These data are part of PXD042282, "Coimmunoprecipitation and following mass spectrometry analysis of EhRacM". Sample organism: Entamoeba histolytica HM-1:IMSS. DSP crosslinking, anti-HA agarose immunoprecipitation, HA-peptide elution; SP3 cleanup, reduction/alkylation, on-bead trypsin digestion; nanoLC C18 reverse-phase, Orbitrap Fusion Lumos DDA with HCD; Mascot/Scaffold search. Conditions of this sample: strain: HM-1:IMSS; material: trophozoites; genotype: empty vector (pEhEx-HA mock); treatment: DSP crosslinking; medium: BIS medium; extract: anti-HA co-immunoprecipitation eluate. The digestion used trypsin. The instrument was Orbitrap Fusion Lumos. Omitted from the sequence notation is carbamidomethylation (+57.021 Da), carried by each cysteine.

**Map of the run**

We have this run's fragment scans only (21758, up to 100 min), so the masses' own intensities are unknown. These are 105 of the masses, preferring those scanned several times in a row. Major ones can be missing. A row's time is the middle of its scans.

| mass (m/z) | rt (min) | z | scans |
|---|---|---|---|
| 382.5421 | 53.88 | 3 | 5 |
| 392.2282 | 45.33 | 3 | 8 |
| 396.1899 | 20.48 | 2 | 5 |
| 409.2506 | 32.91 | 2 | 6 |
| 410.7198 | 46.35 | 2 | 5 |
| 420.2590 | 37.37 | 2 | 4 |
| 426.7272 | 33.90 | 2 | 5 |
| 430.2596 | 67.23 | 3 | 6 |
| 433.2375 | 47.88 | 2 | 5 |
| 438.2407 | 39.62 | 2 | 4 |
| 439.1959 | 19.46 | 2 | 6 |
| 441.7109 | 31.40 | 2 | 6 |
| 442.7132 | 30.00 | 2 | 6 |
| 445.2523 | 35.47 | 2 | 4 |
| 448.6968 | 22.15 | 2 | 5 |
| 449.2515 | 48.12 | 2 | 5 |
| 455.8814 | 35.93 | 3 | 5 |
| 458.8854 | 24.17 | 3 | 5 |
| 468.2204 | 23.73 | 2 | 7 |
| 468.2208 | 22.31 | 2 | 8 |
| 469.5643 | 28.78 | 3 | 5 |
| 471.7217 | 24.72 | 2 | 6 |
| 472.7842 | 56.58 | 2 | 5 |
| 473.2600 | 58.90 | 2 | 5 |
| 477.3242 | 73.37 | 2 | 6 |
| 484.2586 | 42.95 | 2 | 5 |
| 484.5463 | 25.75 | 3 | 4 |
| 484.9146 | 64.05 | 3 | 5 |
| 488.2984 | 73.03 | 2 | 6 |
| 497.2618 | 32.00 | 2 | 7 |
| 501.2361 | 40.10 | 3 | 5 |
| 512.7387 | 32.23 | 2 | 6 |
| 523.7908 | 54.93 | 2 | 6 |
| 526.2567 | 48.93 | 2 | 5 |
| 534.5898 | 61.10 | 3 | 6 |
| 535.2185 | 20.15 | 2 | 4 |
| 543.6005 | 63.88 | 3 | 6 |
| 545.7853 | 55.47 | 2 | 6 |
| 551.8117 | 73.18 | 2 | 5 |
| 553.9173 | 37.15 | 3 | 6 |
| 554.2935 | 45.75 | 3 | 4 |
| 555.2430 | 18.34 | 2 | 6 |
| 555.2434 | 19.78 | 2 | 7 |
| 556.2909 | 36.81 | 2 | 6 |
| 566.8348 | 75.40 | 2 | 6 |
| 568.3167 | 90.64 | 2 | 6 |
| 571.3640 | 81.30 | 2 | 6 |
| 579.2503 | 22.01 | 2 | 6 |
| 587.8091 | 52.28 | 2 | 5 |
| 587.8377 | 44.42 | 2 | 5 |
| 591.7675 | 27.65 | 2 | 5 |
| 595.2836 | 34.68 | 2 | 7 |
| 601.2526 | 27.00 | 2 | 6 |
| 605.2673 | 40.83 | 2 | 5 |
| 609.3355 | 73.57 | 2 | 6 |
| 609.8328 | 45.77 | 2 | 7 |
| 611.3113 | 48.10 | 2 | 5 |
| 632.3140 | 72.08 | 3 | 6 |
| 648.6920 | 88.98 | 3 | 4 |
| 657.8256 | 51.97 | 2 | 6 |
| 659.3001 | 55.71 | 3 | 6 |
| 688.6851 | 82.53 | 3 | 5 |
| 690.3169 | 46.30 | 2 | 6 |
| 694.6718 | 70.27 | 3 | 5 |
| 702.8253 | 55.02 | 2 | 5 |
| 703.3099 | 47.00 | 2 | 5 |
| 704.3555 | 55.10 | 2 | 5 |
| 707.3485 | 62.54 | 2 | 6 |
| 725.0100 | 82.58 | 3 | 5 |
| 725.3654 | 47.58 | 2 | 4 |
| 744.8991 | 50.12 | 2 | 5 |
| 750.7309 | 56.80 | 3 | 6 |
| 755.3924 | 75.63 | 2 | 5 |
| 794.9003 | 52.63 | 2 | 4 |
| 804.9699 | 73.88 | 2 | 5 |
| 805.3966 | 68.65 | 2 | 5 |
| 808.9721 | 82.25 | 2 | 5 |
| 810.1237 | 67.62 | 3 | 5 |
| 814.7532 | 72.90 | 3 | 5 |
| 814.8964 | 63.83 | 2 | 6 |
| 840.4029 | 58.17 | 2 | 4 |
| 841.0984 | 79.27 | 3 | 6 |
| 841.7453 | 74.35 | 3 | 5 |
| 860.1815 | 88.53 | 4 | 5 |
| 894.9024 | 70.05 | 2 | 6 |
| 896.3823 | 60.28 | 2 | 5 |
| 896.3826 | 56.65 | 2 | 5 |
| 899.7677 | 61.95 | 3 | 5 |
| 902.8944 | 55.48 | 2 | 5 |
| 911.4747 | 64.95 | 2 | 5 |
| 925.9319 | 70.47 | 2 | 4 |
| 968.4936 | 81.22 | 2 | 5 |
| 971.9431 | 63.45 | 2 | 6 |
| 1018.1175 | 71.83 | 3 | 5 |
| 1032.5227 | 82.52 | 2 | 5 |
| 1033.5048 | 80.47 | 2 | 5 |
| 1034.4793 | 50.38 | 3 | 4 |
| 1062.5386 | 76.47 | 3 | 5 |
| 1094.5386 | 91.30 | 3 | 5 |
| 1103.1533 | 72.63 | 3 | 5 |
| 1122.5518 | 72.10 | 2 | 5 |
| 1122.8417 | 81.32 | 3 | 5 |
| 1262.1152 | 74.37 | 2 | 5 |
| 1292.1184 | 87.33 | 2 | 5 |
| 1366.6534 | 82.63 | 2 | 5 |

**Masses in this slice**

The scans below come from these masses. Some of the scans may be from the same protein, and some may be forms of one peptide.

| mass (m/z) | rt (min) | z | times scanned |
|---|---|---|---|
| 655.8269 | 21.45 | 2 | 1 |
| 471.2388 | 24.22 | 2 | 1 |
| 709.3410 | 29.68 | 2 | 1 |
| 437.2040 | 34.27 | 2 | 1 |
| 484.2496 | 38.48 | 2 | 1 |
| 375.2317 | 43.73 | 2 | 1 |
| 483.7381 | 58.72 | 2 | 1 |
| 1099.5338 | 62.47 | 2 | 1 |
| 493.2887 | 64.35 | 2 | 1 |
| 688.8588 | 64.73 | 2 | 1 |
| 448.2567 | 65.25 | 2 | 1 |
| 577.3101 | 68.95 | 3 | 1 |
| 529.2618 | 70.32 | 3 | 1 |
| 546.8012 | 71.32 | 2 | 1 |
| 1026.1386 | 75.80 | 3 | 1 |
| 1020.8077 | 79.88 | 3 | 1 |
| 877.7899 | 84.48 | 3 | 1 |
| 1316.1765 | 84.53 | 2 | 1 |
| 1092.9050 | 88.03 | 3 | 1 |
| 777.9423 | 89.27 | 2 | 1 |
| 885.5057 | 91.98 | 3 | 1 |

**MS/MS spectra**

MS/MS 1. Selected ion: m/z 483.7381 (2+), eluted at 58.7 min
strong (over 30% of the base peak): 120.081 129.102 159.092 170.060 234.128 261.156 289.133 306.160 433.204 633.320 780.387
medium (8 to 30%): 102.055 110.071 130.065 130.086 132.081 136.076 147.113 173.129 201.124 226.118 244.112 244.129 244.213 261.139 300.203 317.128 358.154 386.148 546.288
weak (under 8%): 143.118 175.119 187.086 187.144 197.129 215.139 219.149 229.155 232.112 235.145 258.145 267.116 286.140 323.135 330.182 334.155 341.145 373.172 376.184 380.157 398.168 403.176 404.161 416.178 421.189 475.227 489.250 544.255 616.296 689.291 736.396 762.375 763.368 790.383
Identified fragments:
147.11: y1
261.16: y2
376.18: y3
433.20: y4
546.29: y5
633.32: y6
780.39: y7
334.16: b2
421.19: b3
129.10: y1-H2O
130.09: y1-NH3
244.13: y2-NH3
416.18: y4-NH3
616.30: y6-NH3
762.38: y7-H2O
763.37: y7-NH3
403.18: b3-H2O
306.16: a2
475.23: prec-NH3 2+
173.13: internal SI-CO
201.12: internal SI
258.15: internal SIG
286.14: internal IGD
373.17: internal SIGD
120.08: Imm-F
159.09: Imm-W
Proposed peptide: WFSIGDNK
Confidence: secure

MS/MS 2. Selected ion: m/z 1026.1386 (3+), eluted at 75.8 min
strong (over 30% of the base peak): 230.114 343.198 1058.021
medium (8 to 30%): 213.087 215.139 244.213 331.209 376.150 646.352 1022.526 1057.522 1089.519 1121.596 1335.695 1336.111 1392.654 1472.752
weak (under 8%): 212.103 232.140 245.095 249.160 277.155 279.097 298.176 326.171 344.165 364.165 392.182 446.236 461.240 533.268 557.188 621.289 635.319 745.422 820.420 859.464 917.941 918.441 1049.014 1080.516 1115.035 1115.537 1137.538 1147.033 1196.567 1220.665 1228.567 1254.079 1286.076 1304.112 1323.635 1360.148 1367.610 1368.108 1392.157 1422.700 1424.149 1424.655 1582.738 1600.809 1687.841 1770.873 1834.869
Identified fragments:
232.14: y2
331.21: y3
446.24: y4
533.27: y5
646.35: y6
745.42: y7
859.46: y8
1022.53: y9
1121.60: y10
1220.67: y11
1335.70: y12
1472.75: y13
1600.81: y14
1687.84: y15
1834.87: y16
917.94: y16 2+
1089.52: y19 2+
1147.03: y20 2+
1228.57: y21 2+
1286.08: y22 2+
1367.61: y23 2+
1424.15: y24 2+
230.11: b2
343.20: b3
621.29: b5
1770.87: y16-CH4SO
1057.52: y19-CH4SO 2+
1080.52: y19-H2O 2+
1115.04: y20-CH4SO 2+
1196.57: y21-CH4SO 2+
1254.08: y22-CH4SO 2+
1392.16: y24-CH4SO 2+
212.10: b2-H2O
213.09: b2-NH3
326.17: b3-NH3
245.10: internal PM[Oxidation]
249.16: internal LY-CO
277.16: internal LY
279.10: internal YD
344.17: internal PM[Oxidation]V
376.15: internal YDP
392.18: internal LYD
557.19: internal YDYD
918.44: y16 2+ isotope
1058.02: y19-CH4SO 2+ isotope
1115.54: y20-CH4SO 2+ isotope
1368.11: y23 2+ isotope
1392.65: y24-CH4SO 2+ isotope
1424.66: y24 2+ isotope
Proposed peptide: TQLYDYDPM[Oxidation]VM[Oxidation]SQHDVVYNVLSDVGR
Confidence: secure
Probably mixed in: SADPVCVSVACFDLGEVAR (2+, m/z 1026.48): y10 1137.54, y12 1323.64, y13 1422.70, y14 1582.74

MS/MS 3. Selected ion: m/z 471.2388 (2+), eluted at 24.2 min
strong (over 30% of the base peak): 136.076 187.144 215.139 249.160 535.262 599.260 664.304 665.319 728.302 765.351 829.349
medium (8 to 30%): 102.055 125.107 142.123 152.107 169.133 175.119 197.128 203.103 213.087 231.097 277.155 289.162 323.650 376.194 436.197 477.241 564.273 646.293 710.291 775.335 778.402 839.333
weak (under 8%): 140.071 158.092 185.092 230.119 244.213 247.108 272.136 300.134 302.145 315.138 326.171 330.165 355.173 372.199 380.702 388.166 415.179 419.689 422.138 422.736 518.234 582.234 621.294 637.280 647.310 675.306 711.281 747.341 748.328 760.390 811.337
Identified fragments:
175.12: y1
376.19: y4
477.24: y5
564.27: y6
665.32: y7
778.40: y8
277.16: b2
158.09: y1-NH3
302.15: y3-NH3
230.12: y5-H2O 2+
647.31: y7-H2O
760.39: y8-H2O
380.70: y8-H2O 2+
249.16: a2
136.08: Imm-Y
Proposed peptide: YLTSTGSGR
Confidence: secure
Probably mixed in: LTEYM[Oxidation]NR (2+, m/z 471.72): b2 215.14, y2 289.16, y3 436.20, y4 599.26, y5 728.30, y6 829.35

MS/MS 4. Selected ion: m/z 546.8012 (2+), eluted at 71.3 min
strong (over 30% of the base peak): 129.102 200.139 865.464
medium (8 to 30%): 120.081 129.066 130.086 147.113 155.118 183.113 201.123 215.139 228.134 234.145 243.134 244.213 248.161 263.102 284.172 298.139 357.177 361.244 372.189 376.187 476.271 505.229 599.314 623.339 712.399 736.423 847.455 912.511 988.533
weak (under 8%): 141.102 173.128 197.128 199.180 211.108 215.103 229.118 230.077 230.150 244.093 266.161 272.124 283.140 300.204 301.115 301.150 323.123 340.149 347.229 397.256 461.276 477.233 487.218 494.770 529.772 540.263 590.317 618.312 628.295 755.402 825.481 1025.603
Identified fragments:
147.11: y1
248.16: y2
361.24: y3
476.27: y4
623.34: y5
736.42: y6
865.46: y7
228.13: b2
357.18: b3
129.10: y1-H2O
130.09: y1-NH3
230.15: y2-H2O
847.46: y7-H2O
211.11: b2-NH3
340.15: b3-NH3
599.31: b5-H2O
200.14: a2
197.13: internal IT-H2O
201.12: internal DI-CO
215.14: internal IT
229.12: internal DI
243.13: internal LE
263.10: internal FD
376.19: internal IFD
477.23: internal FDIT
505.23: internal EIFD
120.08: Imm-F
Proposed peptide: NLEIFDITK
Confidence: secure
Probably mixed in: AGDGVVDLSLISDLHK (3+, m/z 546.96): b2 129.07, b3 244.09, y2 284.17, b4 301.12, y3 397.26, y6 712.40, y7 825.48, y8 912.51, y9 1025.60

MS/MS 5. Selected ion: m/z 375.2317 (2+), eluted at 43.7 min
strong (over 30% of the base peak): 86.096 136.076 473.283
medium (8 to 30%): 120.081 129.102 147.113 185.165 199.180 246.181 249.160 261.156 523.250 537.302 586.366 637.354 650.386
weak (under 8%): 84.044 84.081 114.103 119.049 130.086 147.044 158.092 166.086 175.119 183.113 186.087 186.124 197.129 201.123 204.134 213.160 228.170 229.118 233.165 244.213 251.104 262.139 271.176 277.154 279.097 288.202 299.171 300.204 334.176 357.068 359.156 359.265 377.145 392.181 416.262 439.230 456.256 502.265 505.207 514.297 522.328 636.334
Identified fragments:
147.11: y1
204.13: y2
261.16: y3
537.30: y5
650.39: y6
213.16: b2
129.10: y1-H2O
130.09: y1-NH3
186.12: y2-H2O
185.17: a2
249.16: internal LY-CO
277.15: internal LY
334.18: internal YLG
84.08: Imm-K-NH3
86.10: Imm-L/I
136.08: Imm-Y
Proposed peptide: VLYLGGK
Confidence: probable

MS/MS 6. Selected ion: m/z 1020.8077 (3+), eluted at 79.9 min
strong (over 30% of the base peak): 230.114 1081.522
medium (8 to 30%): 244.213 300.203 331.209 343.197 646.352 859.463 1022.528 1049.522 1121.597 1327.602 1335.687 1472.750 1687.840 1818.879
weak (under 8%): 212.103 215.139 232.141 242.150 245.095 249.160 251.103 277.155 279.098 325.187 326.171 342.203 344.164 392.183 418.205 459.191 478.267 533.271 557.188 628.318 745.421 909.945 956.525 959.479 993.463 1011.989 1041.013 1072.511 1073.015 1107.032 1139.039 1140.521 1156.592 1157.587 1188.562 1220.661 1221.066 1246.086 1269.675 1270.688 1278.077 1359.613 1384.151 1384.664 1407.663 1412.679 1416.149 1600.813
Compared with scan 2, this peptide measures about 15.99 Da lighter. Recurring here: that scan's y8, y9, y10, y11, y12, y13, y14 and y15. Moved by the same mass, divided by the ion's charge: that scan's y16 to 1818.88, y16 2+ to 909.95, y19 2+ to 1081.52, y20 2+ to 1139.04, y22 2+ to 1278.08.
Identified fragments:
232.14: y2
331.21: y3
533.27: y5
646.35: y6
745.42: y7
859.46: y8
1022.53: y9
1121.60: y10
1220.66: y11
1335.69: y12
1472.75: y13
1600.81: y14
1687.84: y15
1818.88: y16
909.95: y16 2+
959.48: y17 2+
1081.52: y19 2+
1139.04: y20 2+
1278.08: y22 2+
1359.61: y23 2+
1416.15: y24 2+
230.11: b2
343.20: b3
1049.52: y19-CH4SO 2+
1072.51: y19-H2O 2+
1073.02: y19-NH3 2+
1107.03: y20-CH4SO 2+
1246.09: y22-CH4SO 2+
1384.15: y24-CH4SO 2+
212.10: b2-H2O
325.19: b3-H2O
326.17: b3-NH3
242.15: internal QL
245.10: internal PM[Oxidation]
249.16: internal LY-CO
251.10: internal YD-CO
277.16: internal LY
279.10: internal YD
344.16: internal PM[Oxidation]V
392.18: internal LYD
459.19: internal DPM[Oxidation]V
557.19: internal YDYD
1384.66: y24-CH4SO 2+ isotope
Proposed peptide: TQLYDYDPM[Oxidation]VMSQHDVVYNVLSDVGR
Confidence: secure

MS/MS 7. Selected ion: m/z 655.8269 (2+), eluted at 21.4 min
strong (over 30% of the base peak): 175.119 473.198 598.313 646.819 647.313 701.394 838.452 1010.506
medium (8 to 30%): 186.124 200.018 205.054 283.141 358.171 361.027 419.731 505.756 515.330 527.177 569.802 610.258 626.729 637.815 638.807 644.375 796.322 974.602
Identified fragments: -
Proposed peptide: unknown

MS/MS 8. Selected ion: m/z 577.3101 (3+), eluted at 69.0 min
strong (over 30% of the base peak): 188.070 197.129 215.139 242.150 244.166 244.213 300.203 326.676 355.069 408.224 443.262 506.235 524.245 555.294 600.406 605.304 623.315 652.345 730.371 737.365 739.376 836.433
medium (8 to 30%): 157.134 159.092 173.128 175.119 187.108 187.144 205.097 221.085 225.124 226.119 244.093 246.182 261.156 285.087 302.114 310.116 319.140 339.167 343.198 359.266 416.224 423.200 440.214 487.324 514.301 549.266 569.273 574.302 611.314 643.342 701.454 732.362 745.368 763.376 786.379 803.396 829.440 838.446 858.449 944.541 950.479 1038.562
Identified fragments:
246.18: y2
359.27: y3
487.32: y4
244.17: y4 2+
600.41: y5
701.45: y6
944.54: y8
310.12: b3
423.20: b4
524.25: b5
623.32: b6
786.38: b7
506.24: b5-H2O
605.30: b6-H2O
343.20: internal TLQ
Proposed peptide: N[Deamidated]GHLTVYNETLQLVK
Confidence: secure

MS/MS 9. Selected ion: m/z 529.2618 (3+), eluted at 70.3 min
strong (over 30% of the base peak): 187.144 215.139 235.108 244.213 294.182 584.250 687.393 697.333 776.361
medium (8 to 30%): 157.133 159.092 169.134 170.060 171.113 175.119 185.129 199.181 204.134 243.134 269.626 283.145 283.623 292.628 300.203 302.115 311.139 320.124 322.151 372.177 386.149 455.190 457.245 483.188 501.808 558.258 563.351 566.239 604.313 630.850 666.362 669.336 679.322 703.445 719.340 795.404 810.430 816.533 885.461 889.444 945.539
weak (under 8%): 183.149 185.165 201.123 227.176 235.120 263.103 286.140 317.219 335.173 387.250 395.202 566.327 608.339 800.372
Identified fragments:
294.18: y2
457.25: y3
604.31: y4
719.34: y5
776.36: y6
889.44: y7
386.15: b3
584.25: b5
292.63: b5 2+
697.33: b6
322.15: b3-CH4SO
566.24: b5-H2O
283.62: b5-H2O 2+
679.32: b6-H2O
669.34: a6
286.14: internal LGD
320.12: internal GDF
483.19: internal GDFY
Proposed peptide: TM[Oxidation]HPTLLGDFYFK
Confidence: secure

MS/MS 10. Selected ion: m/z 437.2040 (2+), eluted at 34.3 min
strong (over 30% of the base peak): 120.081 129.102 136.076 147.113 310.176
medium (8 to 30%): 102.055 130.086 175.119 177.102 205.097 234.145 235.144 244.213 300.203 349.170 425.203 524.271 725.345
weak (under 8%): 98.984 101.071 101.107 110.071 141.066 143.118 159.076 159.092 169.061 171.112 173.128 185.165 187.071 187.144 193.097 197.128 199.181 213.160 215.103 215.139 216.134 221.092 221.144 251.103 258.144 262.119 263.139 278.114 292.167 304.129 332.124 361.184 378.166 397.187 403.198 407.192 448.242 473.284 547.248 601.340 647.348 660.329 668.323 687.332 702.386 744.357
Identified fragments:
147.11: y1
310.18: y2
425.20: y3
524.27: y4
687.33: y5
744.36: y6
187.07: b2
129.10: y1-H2O
130.09: y1-NH3
292.17: y2-H2O
407.19: y3-H2O
169.06: b2-H2O
332.12: b3-H2O
102.06: a1
159.08: a2
378.17: internal YVD
101.11: Imm-K
136.08: Imm-Y
Proposed peptide: EGYVDYK
Confidence: secure

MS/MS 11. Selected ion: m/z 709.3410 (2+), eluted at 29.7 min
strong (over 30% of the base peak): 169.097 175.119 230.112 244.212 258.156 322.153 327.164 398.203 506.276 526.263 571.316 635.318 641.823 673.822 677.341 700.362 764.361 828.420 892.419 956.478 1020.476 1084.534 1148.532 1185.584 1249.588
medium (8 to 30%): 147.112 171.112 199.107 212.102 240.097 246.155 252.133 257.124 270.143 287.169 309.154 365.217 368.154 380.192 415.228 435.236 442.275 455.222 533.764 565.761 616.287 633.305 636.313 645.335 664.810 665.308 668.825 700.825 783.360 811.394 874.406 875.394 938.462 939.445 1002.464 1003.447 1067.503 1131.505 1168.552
Identified fragments:
175.12: y1
322.15: y2
435.24: y3
506.28: y4
635.32: y5
764.36: y6
892.42: y7
1020.48: y8
1148.53: y9
1249.59: y10
673.82: y11 2+
169.10: b2
270.14: b3
398.20: b4
526.26: b5
783.36: b7
258.16: y2-CH4SO
442.28: y4-CH4SO
571.32: y5-CH4SO
700.36: y6-CH4SO
828.42: y7-CH4SO
874.41: y7-H2O
875.39: y7-NH3
956.48: y8-CH4SO
1002.46: y8-H2O
1003.45: y8-NH3
1084.53: y9-CH4SO
1131.51: y9-NH3
565.76: y9-H2O 2+
1185.58: y10-CH4SO
616.29: y10-H2O 2+
641.82: y11-CH4SO 2+
664.81: y11-H2O 2+
665.31: y11-NH3 2+
252.13: b3-H2O
380.19: b4-H2O
636.31: b6-H2O
677.34: prec-CH4SO 2+
700.83: prec-NH3 2+
171.11: internal PT-CO
199.11: internal PT
212.10: internal TQ-H2O
230.11: internal TQ
257.12: internal QQ
309.15: internal PTQ-H2O
327.16: internal PTQ
455.22: internal PTQQ
Proposed peptide: APTQQQEEAIM[Oxidation]R
Confidence: secure

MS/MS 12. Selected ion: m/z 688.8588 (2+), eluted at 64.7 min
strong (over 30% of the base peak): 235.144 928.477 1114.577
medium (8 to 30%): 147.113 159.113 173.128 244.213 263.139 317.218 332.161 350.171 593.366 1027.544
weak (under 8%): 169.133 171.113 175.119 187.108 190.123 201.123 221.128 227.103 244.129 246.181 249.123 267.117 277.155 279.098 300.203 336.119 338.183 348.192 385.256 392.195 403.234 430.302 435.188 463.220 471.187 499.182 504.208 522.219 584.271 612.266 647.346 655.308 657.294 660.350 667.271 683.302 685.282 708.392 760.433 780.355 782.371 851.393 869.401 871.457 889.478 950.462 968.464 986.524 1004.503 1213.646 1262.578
Identified fragments:
147.11: y1
246.18: y2
317.22: y3
430.30: y4
593.37: y5
708.39: y6
871.46: y7
928.48: y8
1027.54: y9
1114.58: y10
1213.65: y11
263.14: b2
350.17: b3
332.16: b3-H2O
235.14: a2
159.11: internal VS-CO
171.11: internal AV
187.11: internal VS
244.13: internal SVG
277.16: internal YL
279.10: internal YD
336.12: internal GYD
348.19: internal YLA
435.19: internal VGYD
463.22: internal DYLA
499.18: internal GYDY
Proposed peptide: YVSVGYDYLAVK
Confidence: secure

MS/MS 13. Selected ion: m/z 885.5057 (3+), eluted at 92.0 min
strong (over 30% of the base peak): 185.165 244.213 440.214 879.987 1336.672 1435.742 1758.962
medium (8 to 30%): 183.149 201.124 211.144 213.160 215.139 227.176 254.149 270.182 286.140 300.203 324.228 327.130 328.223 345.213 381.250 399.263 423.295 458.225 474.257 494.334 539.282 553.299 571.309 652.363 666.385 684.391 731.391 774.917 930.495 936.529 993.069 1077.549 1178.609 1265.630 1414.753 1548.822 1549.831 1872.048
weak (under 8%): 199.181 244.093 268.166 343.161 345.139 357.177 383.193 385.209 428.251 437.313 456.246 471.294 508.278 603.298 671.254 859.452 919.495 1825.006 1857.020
Identified fragments:
345.21: y3
474.26: y4
603.30: y5
731.39: y6
859.45: y7
930.50: y8
1077.55: y9
539.28: y9 2+
1178.61: y10
1265.63: y11
1336.67: y12
1435.74: y13
1548.82: y14
774.92: y14 2+
1758.96: y16
879.99: y16 2+
1872.05: y17
936.53: y17 2+
993.07: y18 2+
213.16: b2
270.18: b3
385.21: b4
456.25: b5
652.36: b7-H2O
185.17: a2
428.25: a5
183.15: internal LP-CO
199.18: internal IL-CO
211.14: internal LP
215.14: internal TI
227.18: internal IL
244.09: internal GDA
286.14: internal IGD
324.23: internal LLP
328.22: internal TIL
345.14: internal GDAT
357.18: internal IGDA
399.26: internal ATIL
423.30: internal PLIV
437.31: internal ILLP
494.33: internal PLIVA
1549.83: y14 isotope
Proposed peptide: VIGDATILLPLIVASTFAQKEEPTK
Confidence: secure

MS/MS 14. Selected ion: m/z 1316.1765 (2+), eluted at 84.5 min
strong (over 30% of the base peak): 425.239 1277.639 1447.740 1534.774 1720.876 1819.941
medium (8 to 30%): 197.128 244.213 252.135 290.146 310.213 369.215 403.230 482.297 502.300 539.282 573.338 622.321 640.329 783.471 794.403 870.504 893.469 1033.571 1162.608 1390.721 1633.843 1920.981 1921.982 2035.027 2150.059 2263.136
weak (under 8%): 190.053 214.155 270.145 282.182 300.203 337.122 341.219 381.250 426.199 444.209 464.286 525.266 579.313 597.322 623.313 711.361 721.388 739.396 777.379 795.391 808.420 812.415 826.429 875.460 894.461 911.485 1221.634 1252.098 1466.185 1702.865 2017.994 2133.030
Identified fragments:
290.15: y2
403.23: y3
502.30: y4
573.34: y5
783.47: y7
870.50: y8
1033.57: y9
1162.61: y10
1277.64: y11
1390.72: y12
1447.74: y13
1534.77: y14
1633.84: y15
1720.88: y16
1819.94: y17
1920.98: y18
2035.03: y19
2150.06: y20
2263.14: y21
270.15: b3
369.22: b4
482.30: b5
597.32: b6
711.36: b7
812.42: b8
911.49: b9
808.42: y15-H2O 2+
1702.87: y16-H2O
2017.99: y19-NH3
2133.03: y20-NH3
1221.63: y23-NH3 2+
252.14: b3-H2O
464.29: b5-H2O
579.31: b6-H2O
794.40: b8-H2O
795.39: b8-NH3
893.47: b9-H2O
894.46: b9-NH3
341.22: a4
197.13: internal PV
282.18: internal PLA
310.21: internal PVL
381.25: internal PLAV
425.24: internal PVLD
444.21: internal LDNT
539.28: internal PVLDN
640.33: internal PVLDNT
1921.98: y18 isotope
Proposed peptide: ATPVLDNTVSVSGIDEYSPLAVIDR
Confidence: secure

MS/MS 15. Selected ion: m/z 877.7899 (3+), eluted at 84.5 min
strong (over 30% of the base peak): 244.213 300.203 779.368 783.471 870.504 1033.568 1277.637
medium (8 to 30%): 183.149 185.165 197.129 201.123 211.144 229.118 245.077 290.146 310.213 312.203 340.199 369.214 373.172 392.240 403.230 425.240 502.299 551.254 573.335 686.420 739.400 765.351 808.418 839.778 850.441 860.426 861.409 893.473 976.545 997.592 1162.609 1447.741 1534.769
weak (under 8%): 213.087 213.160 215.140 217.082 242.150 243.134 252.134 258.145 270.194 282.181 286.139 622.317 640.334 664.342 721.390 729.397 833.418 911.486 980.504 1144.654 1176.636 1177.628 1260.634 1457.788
The same neutral mass as scan 14, at another charge and at about the same time. Shared peaks include scan 14's y5, y7, y8, y9, y10, y11, y13 and y14.
Identified fragments:
290.15: y2
403.23: y3
502.30: y4
573.34: y5
686.42: y6
783.47: y7
392.24: y7 2+
870.50: y8
1033.57: y9
1162.61: y10
1277.64: y11
1447.74: y13
1534.77: y14
369.21: b4
911.49: b9
808.42: y15-H2O 2+
252.13: b3-H2O
893.47: b9-H2O
980.50: b10-H2O
242.15: a3
183.15: internal PL-CO
185.17: internal VL-CO
197.13: internal PV
201.12: internal TV
211.14: internal PL
213.16: internal VL
217.08: internal DE-CO
229.12: internal LD
245.08: internal DE
258.15: internal SGI
282.18: internal PLA
286.14: internal GID
310.21: internal PVL
373.17: internal SGID
425.24: internal PVLD
640.33: internal PVLDNT
Proposed peptide: ATPVLDNTVSVSGIDEYSPLAVIDR
Confidence: secure

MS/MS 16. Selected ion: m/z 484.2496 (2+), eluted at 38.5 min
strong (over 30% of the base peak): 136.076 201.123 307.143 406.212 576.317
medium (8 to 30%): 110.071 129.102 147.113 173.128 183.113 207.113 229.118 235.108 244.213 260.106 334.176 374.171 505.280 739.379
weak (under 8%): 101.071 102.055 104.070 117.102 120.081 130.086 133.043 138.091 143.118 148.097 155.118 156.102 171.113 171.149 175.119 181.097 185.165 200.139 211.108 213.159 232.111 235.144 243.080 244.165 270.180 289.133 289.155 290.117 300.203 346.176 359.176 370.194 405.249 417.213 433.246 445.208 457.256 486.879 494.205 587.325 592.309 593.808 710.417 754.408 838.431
Identified fragments:
147.11: y1
307.14: y2
406.21: y3
505.28: y4
576.32: y5
739.38: y6
370.19: y6 2+
229.12: b2
129.10: y1-H2O
130.09: y1-NH3
289.13: y2-H2O
290.12: y2-NH3
211.11: b2-H2O
374.17: b3-H2O
445.21: b4-H2O
102.06: a1
201.12: a2
143.12: internal AV-CO
171.11: internal AV
207.11: internal YA-CO
232.11: internal VC-CO
235.11: internal YA
260.11: internal VC
270.18: internal AVV
334.18: internal VYA
359.18: internal VVC
433.25: internal VYAV
133.04: Imm-C(cam)
136.08: Imm-Y
Proposed peptide: EVYAVVCK
Confidence: secure

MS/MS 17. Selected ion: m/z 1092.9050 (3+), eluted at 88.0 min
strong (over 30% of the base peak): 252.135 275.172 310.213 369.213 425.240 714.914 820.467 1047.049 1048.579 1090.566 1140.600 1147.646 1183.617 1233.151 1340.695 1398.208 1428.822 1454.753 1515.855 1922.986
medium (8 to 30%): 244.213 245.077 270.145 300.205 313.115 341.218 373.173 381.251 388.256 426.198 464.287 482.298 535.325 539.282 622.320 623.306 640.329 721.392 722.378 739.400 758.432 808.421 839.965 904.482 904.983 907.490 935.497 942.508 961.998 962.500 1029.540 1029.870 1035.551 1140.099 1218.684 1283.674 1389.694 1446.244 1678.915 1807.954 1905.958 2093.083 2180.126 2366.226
Against scan 15, the neutral mass is about 645.35 Da heavier. Recurring here: that scan's b4. Moved by the same mass: scan 15's y2 to 935.50 (y8 here), y3 to 1048.58 (y9 here), y4 to 1147.65 (y10 here), y5 to 1218.68 (y11 here), y7 to 1428.82 (y13 here).
Identified fragments:
275.17: y3
388.26: y4
535.33: y5
820.47: y7
935.50: y8
1048.58: y9
1147.65: y10
1218.68: y11
1428.82: y13
714.91: y13 2+
1515.86: y14
758.43: y14 2+
1678.92: y15
839.97: y15 2+
1807.95: y16
904.48: y16 2+
1922.99: y17
962.00: y17 2+
2093.08: y19
1047.05: y19 2+
2180.13: y20
1090.57: y20 2+
1140.10: y21 2+
2366.23: y22
1183.62: y22 2+
1233.15: y23 2+
1283.67: y24 2+
1340.70: y25 2+
1398.21: y26 2+
1454.75: y27 2+
1035.55: y29 3+
270.15: b3
369.21: b4
482.30: b5
1905.96: y17-NH3
1389.69: y26-NH3 2+
1446.24: y27-NH3 2+
252.14: b3-H2O
464.29: b5-H2O
341.22: a4
245.08: internal DE
310.21: internal PVL
373.17: internal SGID
381.25: internal PLAV
425.24: internal PVLD
539.28: internal PVLDN
640.33: internal PVLDNT
904.98: y16 2+ isotope
962.50: y17 2+ isotope
1140.60: y21 2+ isotope
Proposed peptide: ATPVLDNTVSVSGIDEYSPLAVIDREFIAGK
Confidence: secure

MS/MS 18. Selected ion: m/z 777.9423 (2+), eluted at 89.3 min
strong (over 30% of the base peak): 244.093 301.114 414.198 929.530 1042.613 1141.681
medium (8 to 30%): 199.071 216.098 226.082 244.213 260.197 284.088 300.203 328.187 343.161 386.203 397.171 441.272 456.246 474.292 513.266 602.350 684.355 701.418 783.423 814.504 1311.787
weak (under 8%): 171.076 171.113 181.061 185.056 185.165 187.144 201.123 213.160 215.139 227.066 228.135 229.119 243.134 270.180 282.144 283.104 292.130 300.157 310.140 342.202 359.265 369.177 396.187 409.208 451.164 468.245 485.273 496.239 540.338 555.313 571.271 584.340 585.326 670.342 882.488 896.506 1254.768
Identified fragments:
260.20: y2
359.27: y3
474.29: y4
602.35: y5
701.42: y6
814.50: y7
929.53: y8
1042.61: y9
1141.68: y10
1254.77: y11
1311.79: y12
244.09: b2
301.11: b3
414.20: b4
513.27: b5
584.34: y5-H2O
585.33: y5-NH3
226.08: b2-H2O
227.07: b2-NH3
283.10: b3-H2O
284.09: b3-NH3
396.19: b4-H2O
397.17: b4-NH3
496.24: b5-NH3
216.10: a2
386.20: a4
485.27: a5
171.11: internal GL
185.17: internal LV-CO
201.12: internal LD-CO
213.16: internal LV
228.14: internal VQ
229.12: internal LD
270.18: internal GLV
282.14: internal EGL-H2O
300.16: internal EGL
328.19: internal VLD
342.20: internal LDL
343.16: internal VQD
441.27: internal LVLD
456.25: internal DLVQ
Proposed peptide: NEGLVLDLVQDVIK
Confidence: secure

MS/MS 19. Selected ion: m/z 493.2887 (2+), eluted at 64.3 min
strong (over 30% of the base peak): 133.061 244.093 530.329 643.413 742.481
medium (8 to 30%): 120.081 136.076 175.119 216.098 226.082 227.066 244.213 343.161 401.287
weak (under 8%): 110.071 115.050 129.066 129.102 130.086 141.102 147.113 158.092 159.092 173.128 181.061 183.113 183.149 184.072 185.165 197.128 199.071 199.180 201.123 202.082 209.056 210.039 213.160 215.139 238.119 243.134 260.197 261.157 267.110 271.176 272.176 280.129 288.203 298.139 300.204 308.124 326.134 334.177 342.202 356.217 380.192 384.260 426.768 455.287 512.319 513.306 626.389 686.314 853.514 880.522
Identified fragments:
175.12: y1
288.20: y2
401.29: y3
530.33: y4
643.41: y5
742.48: y6
244.09: b2
343.16: b3
158.09: y1-NH3
271.18: y2-NH3
384.26: y3-NH3
512.32: y4-H2O
513.31: y4-NH3
626.39: y5-NH3
853.51: y7-NH3
426.77: y7-H2O 2+
226.08: b2-H2O
227.07: b2-NH3
326.13: b3-NH3
216.10: a2
185.17: internal VI-CO
213.16: internal VI
215.14: internal IE-CO
243.13: internal IE
342.20: internal VIE
356.22: internal IEL
455.29: internal VIEL
Proposed peptide: DQVIELLR
Confidence: secure

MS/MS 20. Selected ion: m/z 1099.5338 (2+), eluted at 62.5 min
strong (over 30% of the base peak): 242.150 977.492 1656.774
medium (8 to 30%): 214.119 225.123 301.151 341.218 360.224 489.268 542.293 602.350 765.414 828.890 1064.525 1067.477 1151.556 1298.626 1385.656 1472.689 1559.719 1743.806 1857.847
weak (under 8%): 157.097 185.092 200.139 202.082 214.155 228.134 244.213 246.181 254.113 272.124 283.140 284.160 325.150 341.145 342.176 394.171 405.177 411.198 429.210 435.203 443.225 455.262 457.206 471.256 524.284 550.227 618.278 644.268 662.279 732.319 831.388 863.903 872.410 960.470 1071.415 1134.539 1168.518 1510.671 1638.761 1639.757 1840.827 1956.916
Identified fragments:
246.18: y2
360.22: y3
489.27: y4
602.35: y5
765.41: y6
977.49: y8
1064.53: y9
1151.56: y10
1298.63: y11
1385.66: y12
1472.69: y13
1559.72: y14
1656.77: y15
828.89: y15 2+
1743.81: y16
872.41: y16 2+
1857.85: y17
1956.92: y18
242.15: b2
341.22: b3
455.26: b4
542.29: b5
1134.54: b11
471.26: y4-H2O
960.47: y8-NH3
1638.76: y15-H2O
1639.76: y15-NH3
1840.83: y17-NH3
225.12: b2-NH3
524.28: b5-H2O
214.16: a2
157.10: internal SP-CO
185.09: internal SP
200.14: internal QV-CO
202.08: internal NS
214.12: internal VN
228.13: internal QV
254.11: internal SPS-H2O
272.12: internal SPS
283.14: internal VNS-H2O
301.15: internal VNS
342.18: internal QVN
429.21: internal QVNS
618.28: internal PDYIE
732.32: internal PDYIEN
Proposed peptide: IQVNSPSSSFSSPDYIENVK
Confidence: secure

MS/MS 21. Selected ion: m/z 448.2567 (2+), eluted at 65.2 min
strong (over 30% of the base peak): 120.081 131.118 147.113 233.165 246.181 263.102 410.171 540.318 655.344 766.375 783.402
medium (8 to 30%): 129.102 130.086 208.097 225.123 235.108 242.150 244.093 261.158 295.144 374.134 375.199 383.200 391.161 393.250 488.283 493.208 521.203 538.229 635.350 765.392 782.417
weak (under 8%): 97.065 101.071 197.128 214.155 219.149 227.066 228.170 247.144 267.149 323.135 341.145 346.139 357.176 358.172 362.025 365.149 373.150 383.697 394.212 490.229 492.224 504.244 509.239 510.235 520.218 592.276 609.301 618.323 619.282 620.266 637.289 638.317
Identified fragments:
147.11: y1
375.20: y3
488.28: y4
782.42: y6
261.16: b2
635.35: b5
129.10: y1-H2O
130.09: y1-NH3
358.17: y3-NH3
765.39: y6-NH3
383.20: y6-NH3 2+
618.32: b5-NH3
233.17: a2
120.08: Imm-F
Proposed peptide: LFFLNNK
Confidence: probable

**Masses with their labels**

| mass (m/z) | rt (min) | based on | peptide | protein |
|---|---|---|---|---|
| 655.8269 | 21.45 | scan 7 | no label | - |
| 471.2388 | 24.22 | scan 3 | YLTSTGSGR | Uncharacterized protein (C4LW18) |
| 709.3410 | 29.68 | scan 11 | APTQQQEEAIM[Oxidation]R | Calcium binding family protein (C4LY16) |
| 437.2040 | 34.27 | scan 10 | EGYVDYK | Calcium binding family protein (C4LY16) |
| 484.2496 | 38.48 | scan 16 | EVYAVVCK | Uncharacterized protein (C4LW18) |
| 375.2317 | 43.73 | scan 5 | VLYLGGK | Uncharacterized protein (C4LW18) |
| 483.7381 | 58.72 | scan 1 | WFSIGDNK | Uncharacterized protein (C4LW18) |
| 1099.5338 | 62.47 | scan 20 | IQVNSPSSSFSSPDYIENVK | Uncharacterized protein (C4LW18) |
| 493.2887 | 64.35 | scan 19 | DQVIELLR | Calcium binding family protein (C4LY16) |
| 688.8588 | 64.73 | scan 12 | YVSVGYDYLAVK | Uncharacterized protein (C4LW18) |
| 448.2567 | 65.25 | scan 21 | LFFLNNK | Uncharacterized protein (C4LW18) |
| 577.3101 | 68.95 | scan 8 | N[Deamidated]GHLTVYNETLQLVK | Uncharacterized protein (C4LW18) |
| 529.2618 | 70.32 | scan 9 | TM[Oxidation]HPTLLGDFYFK | Deoxyhypusine synthase, putative (C4M2N7) |
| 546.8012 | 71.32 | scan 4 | NLEIFDITK | Uncharacterized protein (C4LW18) |
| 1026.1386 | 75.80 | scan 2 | TQLYDYDPM[Oxidation]VM[Oxidation]SQHDVVYNVLSDVGR | Uncharacterized protein (C4LW18) |
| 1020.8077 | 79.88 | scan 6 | TQLYDYDPM[Oxidation]VMSQHDVVYNVLSDVGR | Uncharacterized protein (C4LW18) |
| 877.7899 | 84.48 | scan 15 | ATPVLDNTVSVSGIDEYSPLAVIDR | Uncharacterized protein (C4LW18) |
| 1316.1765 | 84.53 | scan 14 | ATPVLDNTVSVSGIDEYSPLAVIDR | Uncharacterized protein (C4LW18) |
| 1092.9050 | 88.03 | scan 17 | ATPVLDNTVSVSGIDEYSPLAVIDREFIAGK | Uncharacterized protein (C4LW18) |
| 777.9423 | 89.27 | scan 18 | NEGLVLDLVQDVIK | Deoxyhypusine synthase, putative (C4M2N7) |
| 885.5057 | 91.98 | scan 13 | VIGDATILLPLIVASTFAQKEEPTK | Deoxyhypusine synthase, putative (C4M2N7) |

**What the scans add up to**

- Scans 1, 2, 3, 4, 5, 6, 8, 12, 14, 15, 16, 17, 20 and 21: 12 peptides of Uncharacterized protein (EHI_141330, C4LW18). These scans cover residues 93-139, 141-163, 172-183, 204-257, 308-316 and 342-348 of its 463 residues.
- Scans 9, 13 and 18: 3 peptides of Deoxyhypusine synthase, putative (EHI_006030, C4M2N7). These scans cover residues 115-127, 225-238 and 312-336 of its 336 residues.
- Scans 10, 11 and 19: 3 peptides of Calcium binding family protein (EHI_177620, C4LY16). These scans cover residues 25-32, 37-48 and 127-133 of its 146 residues.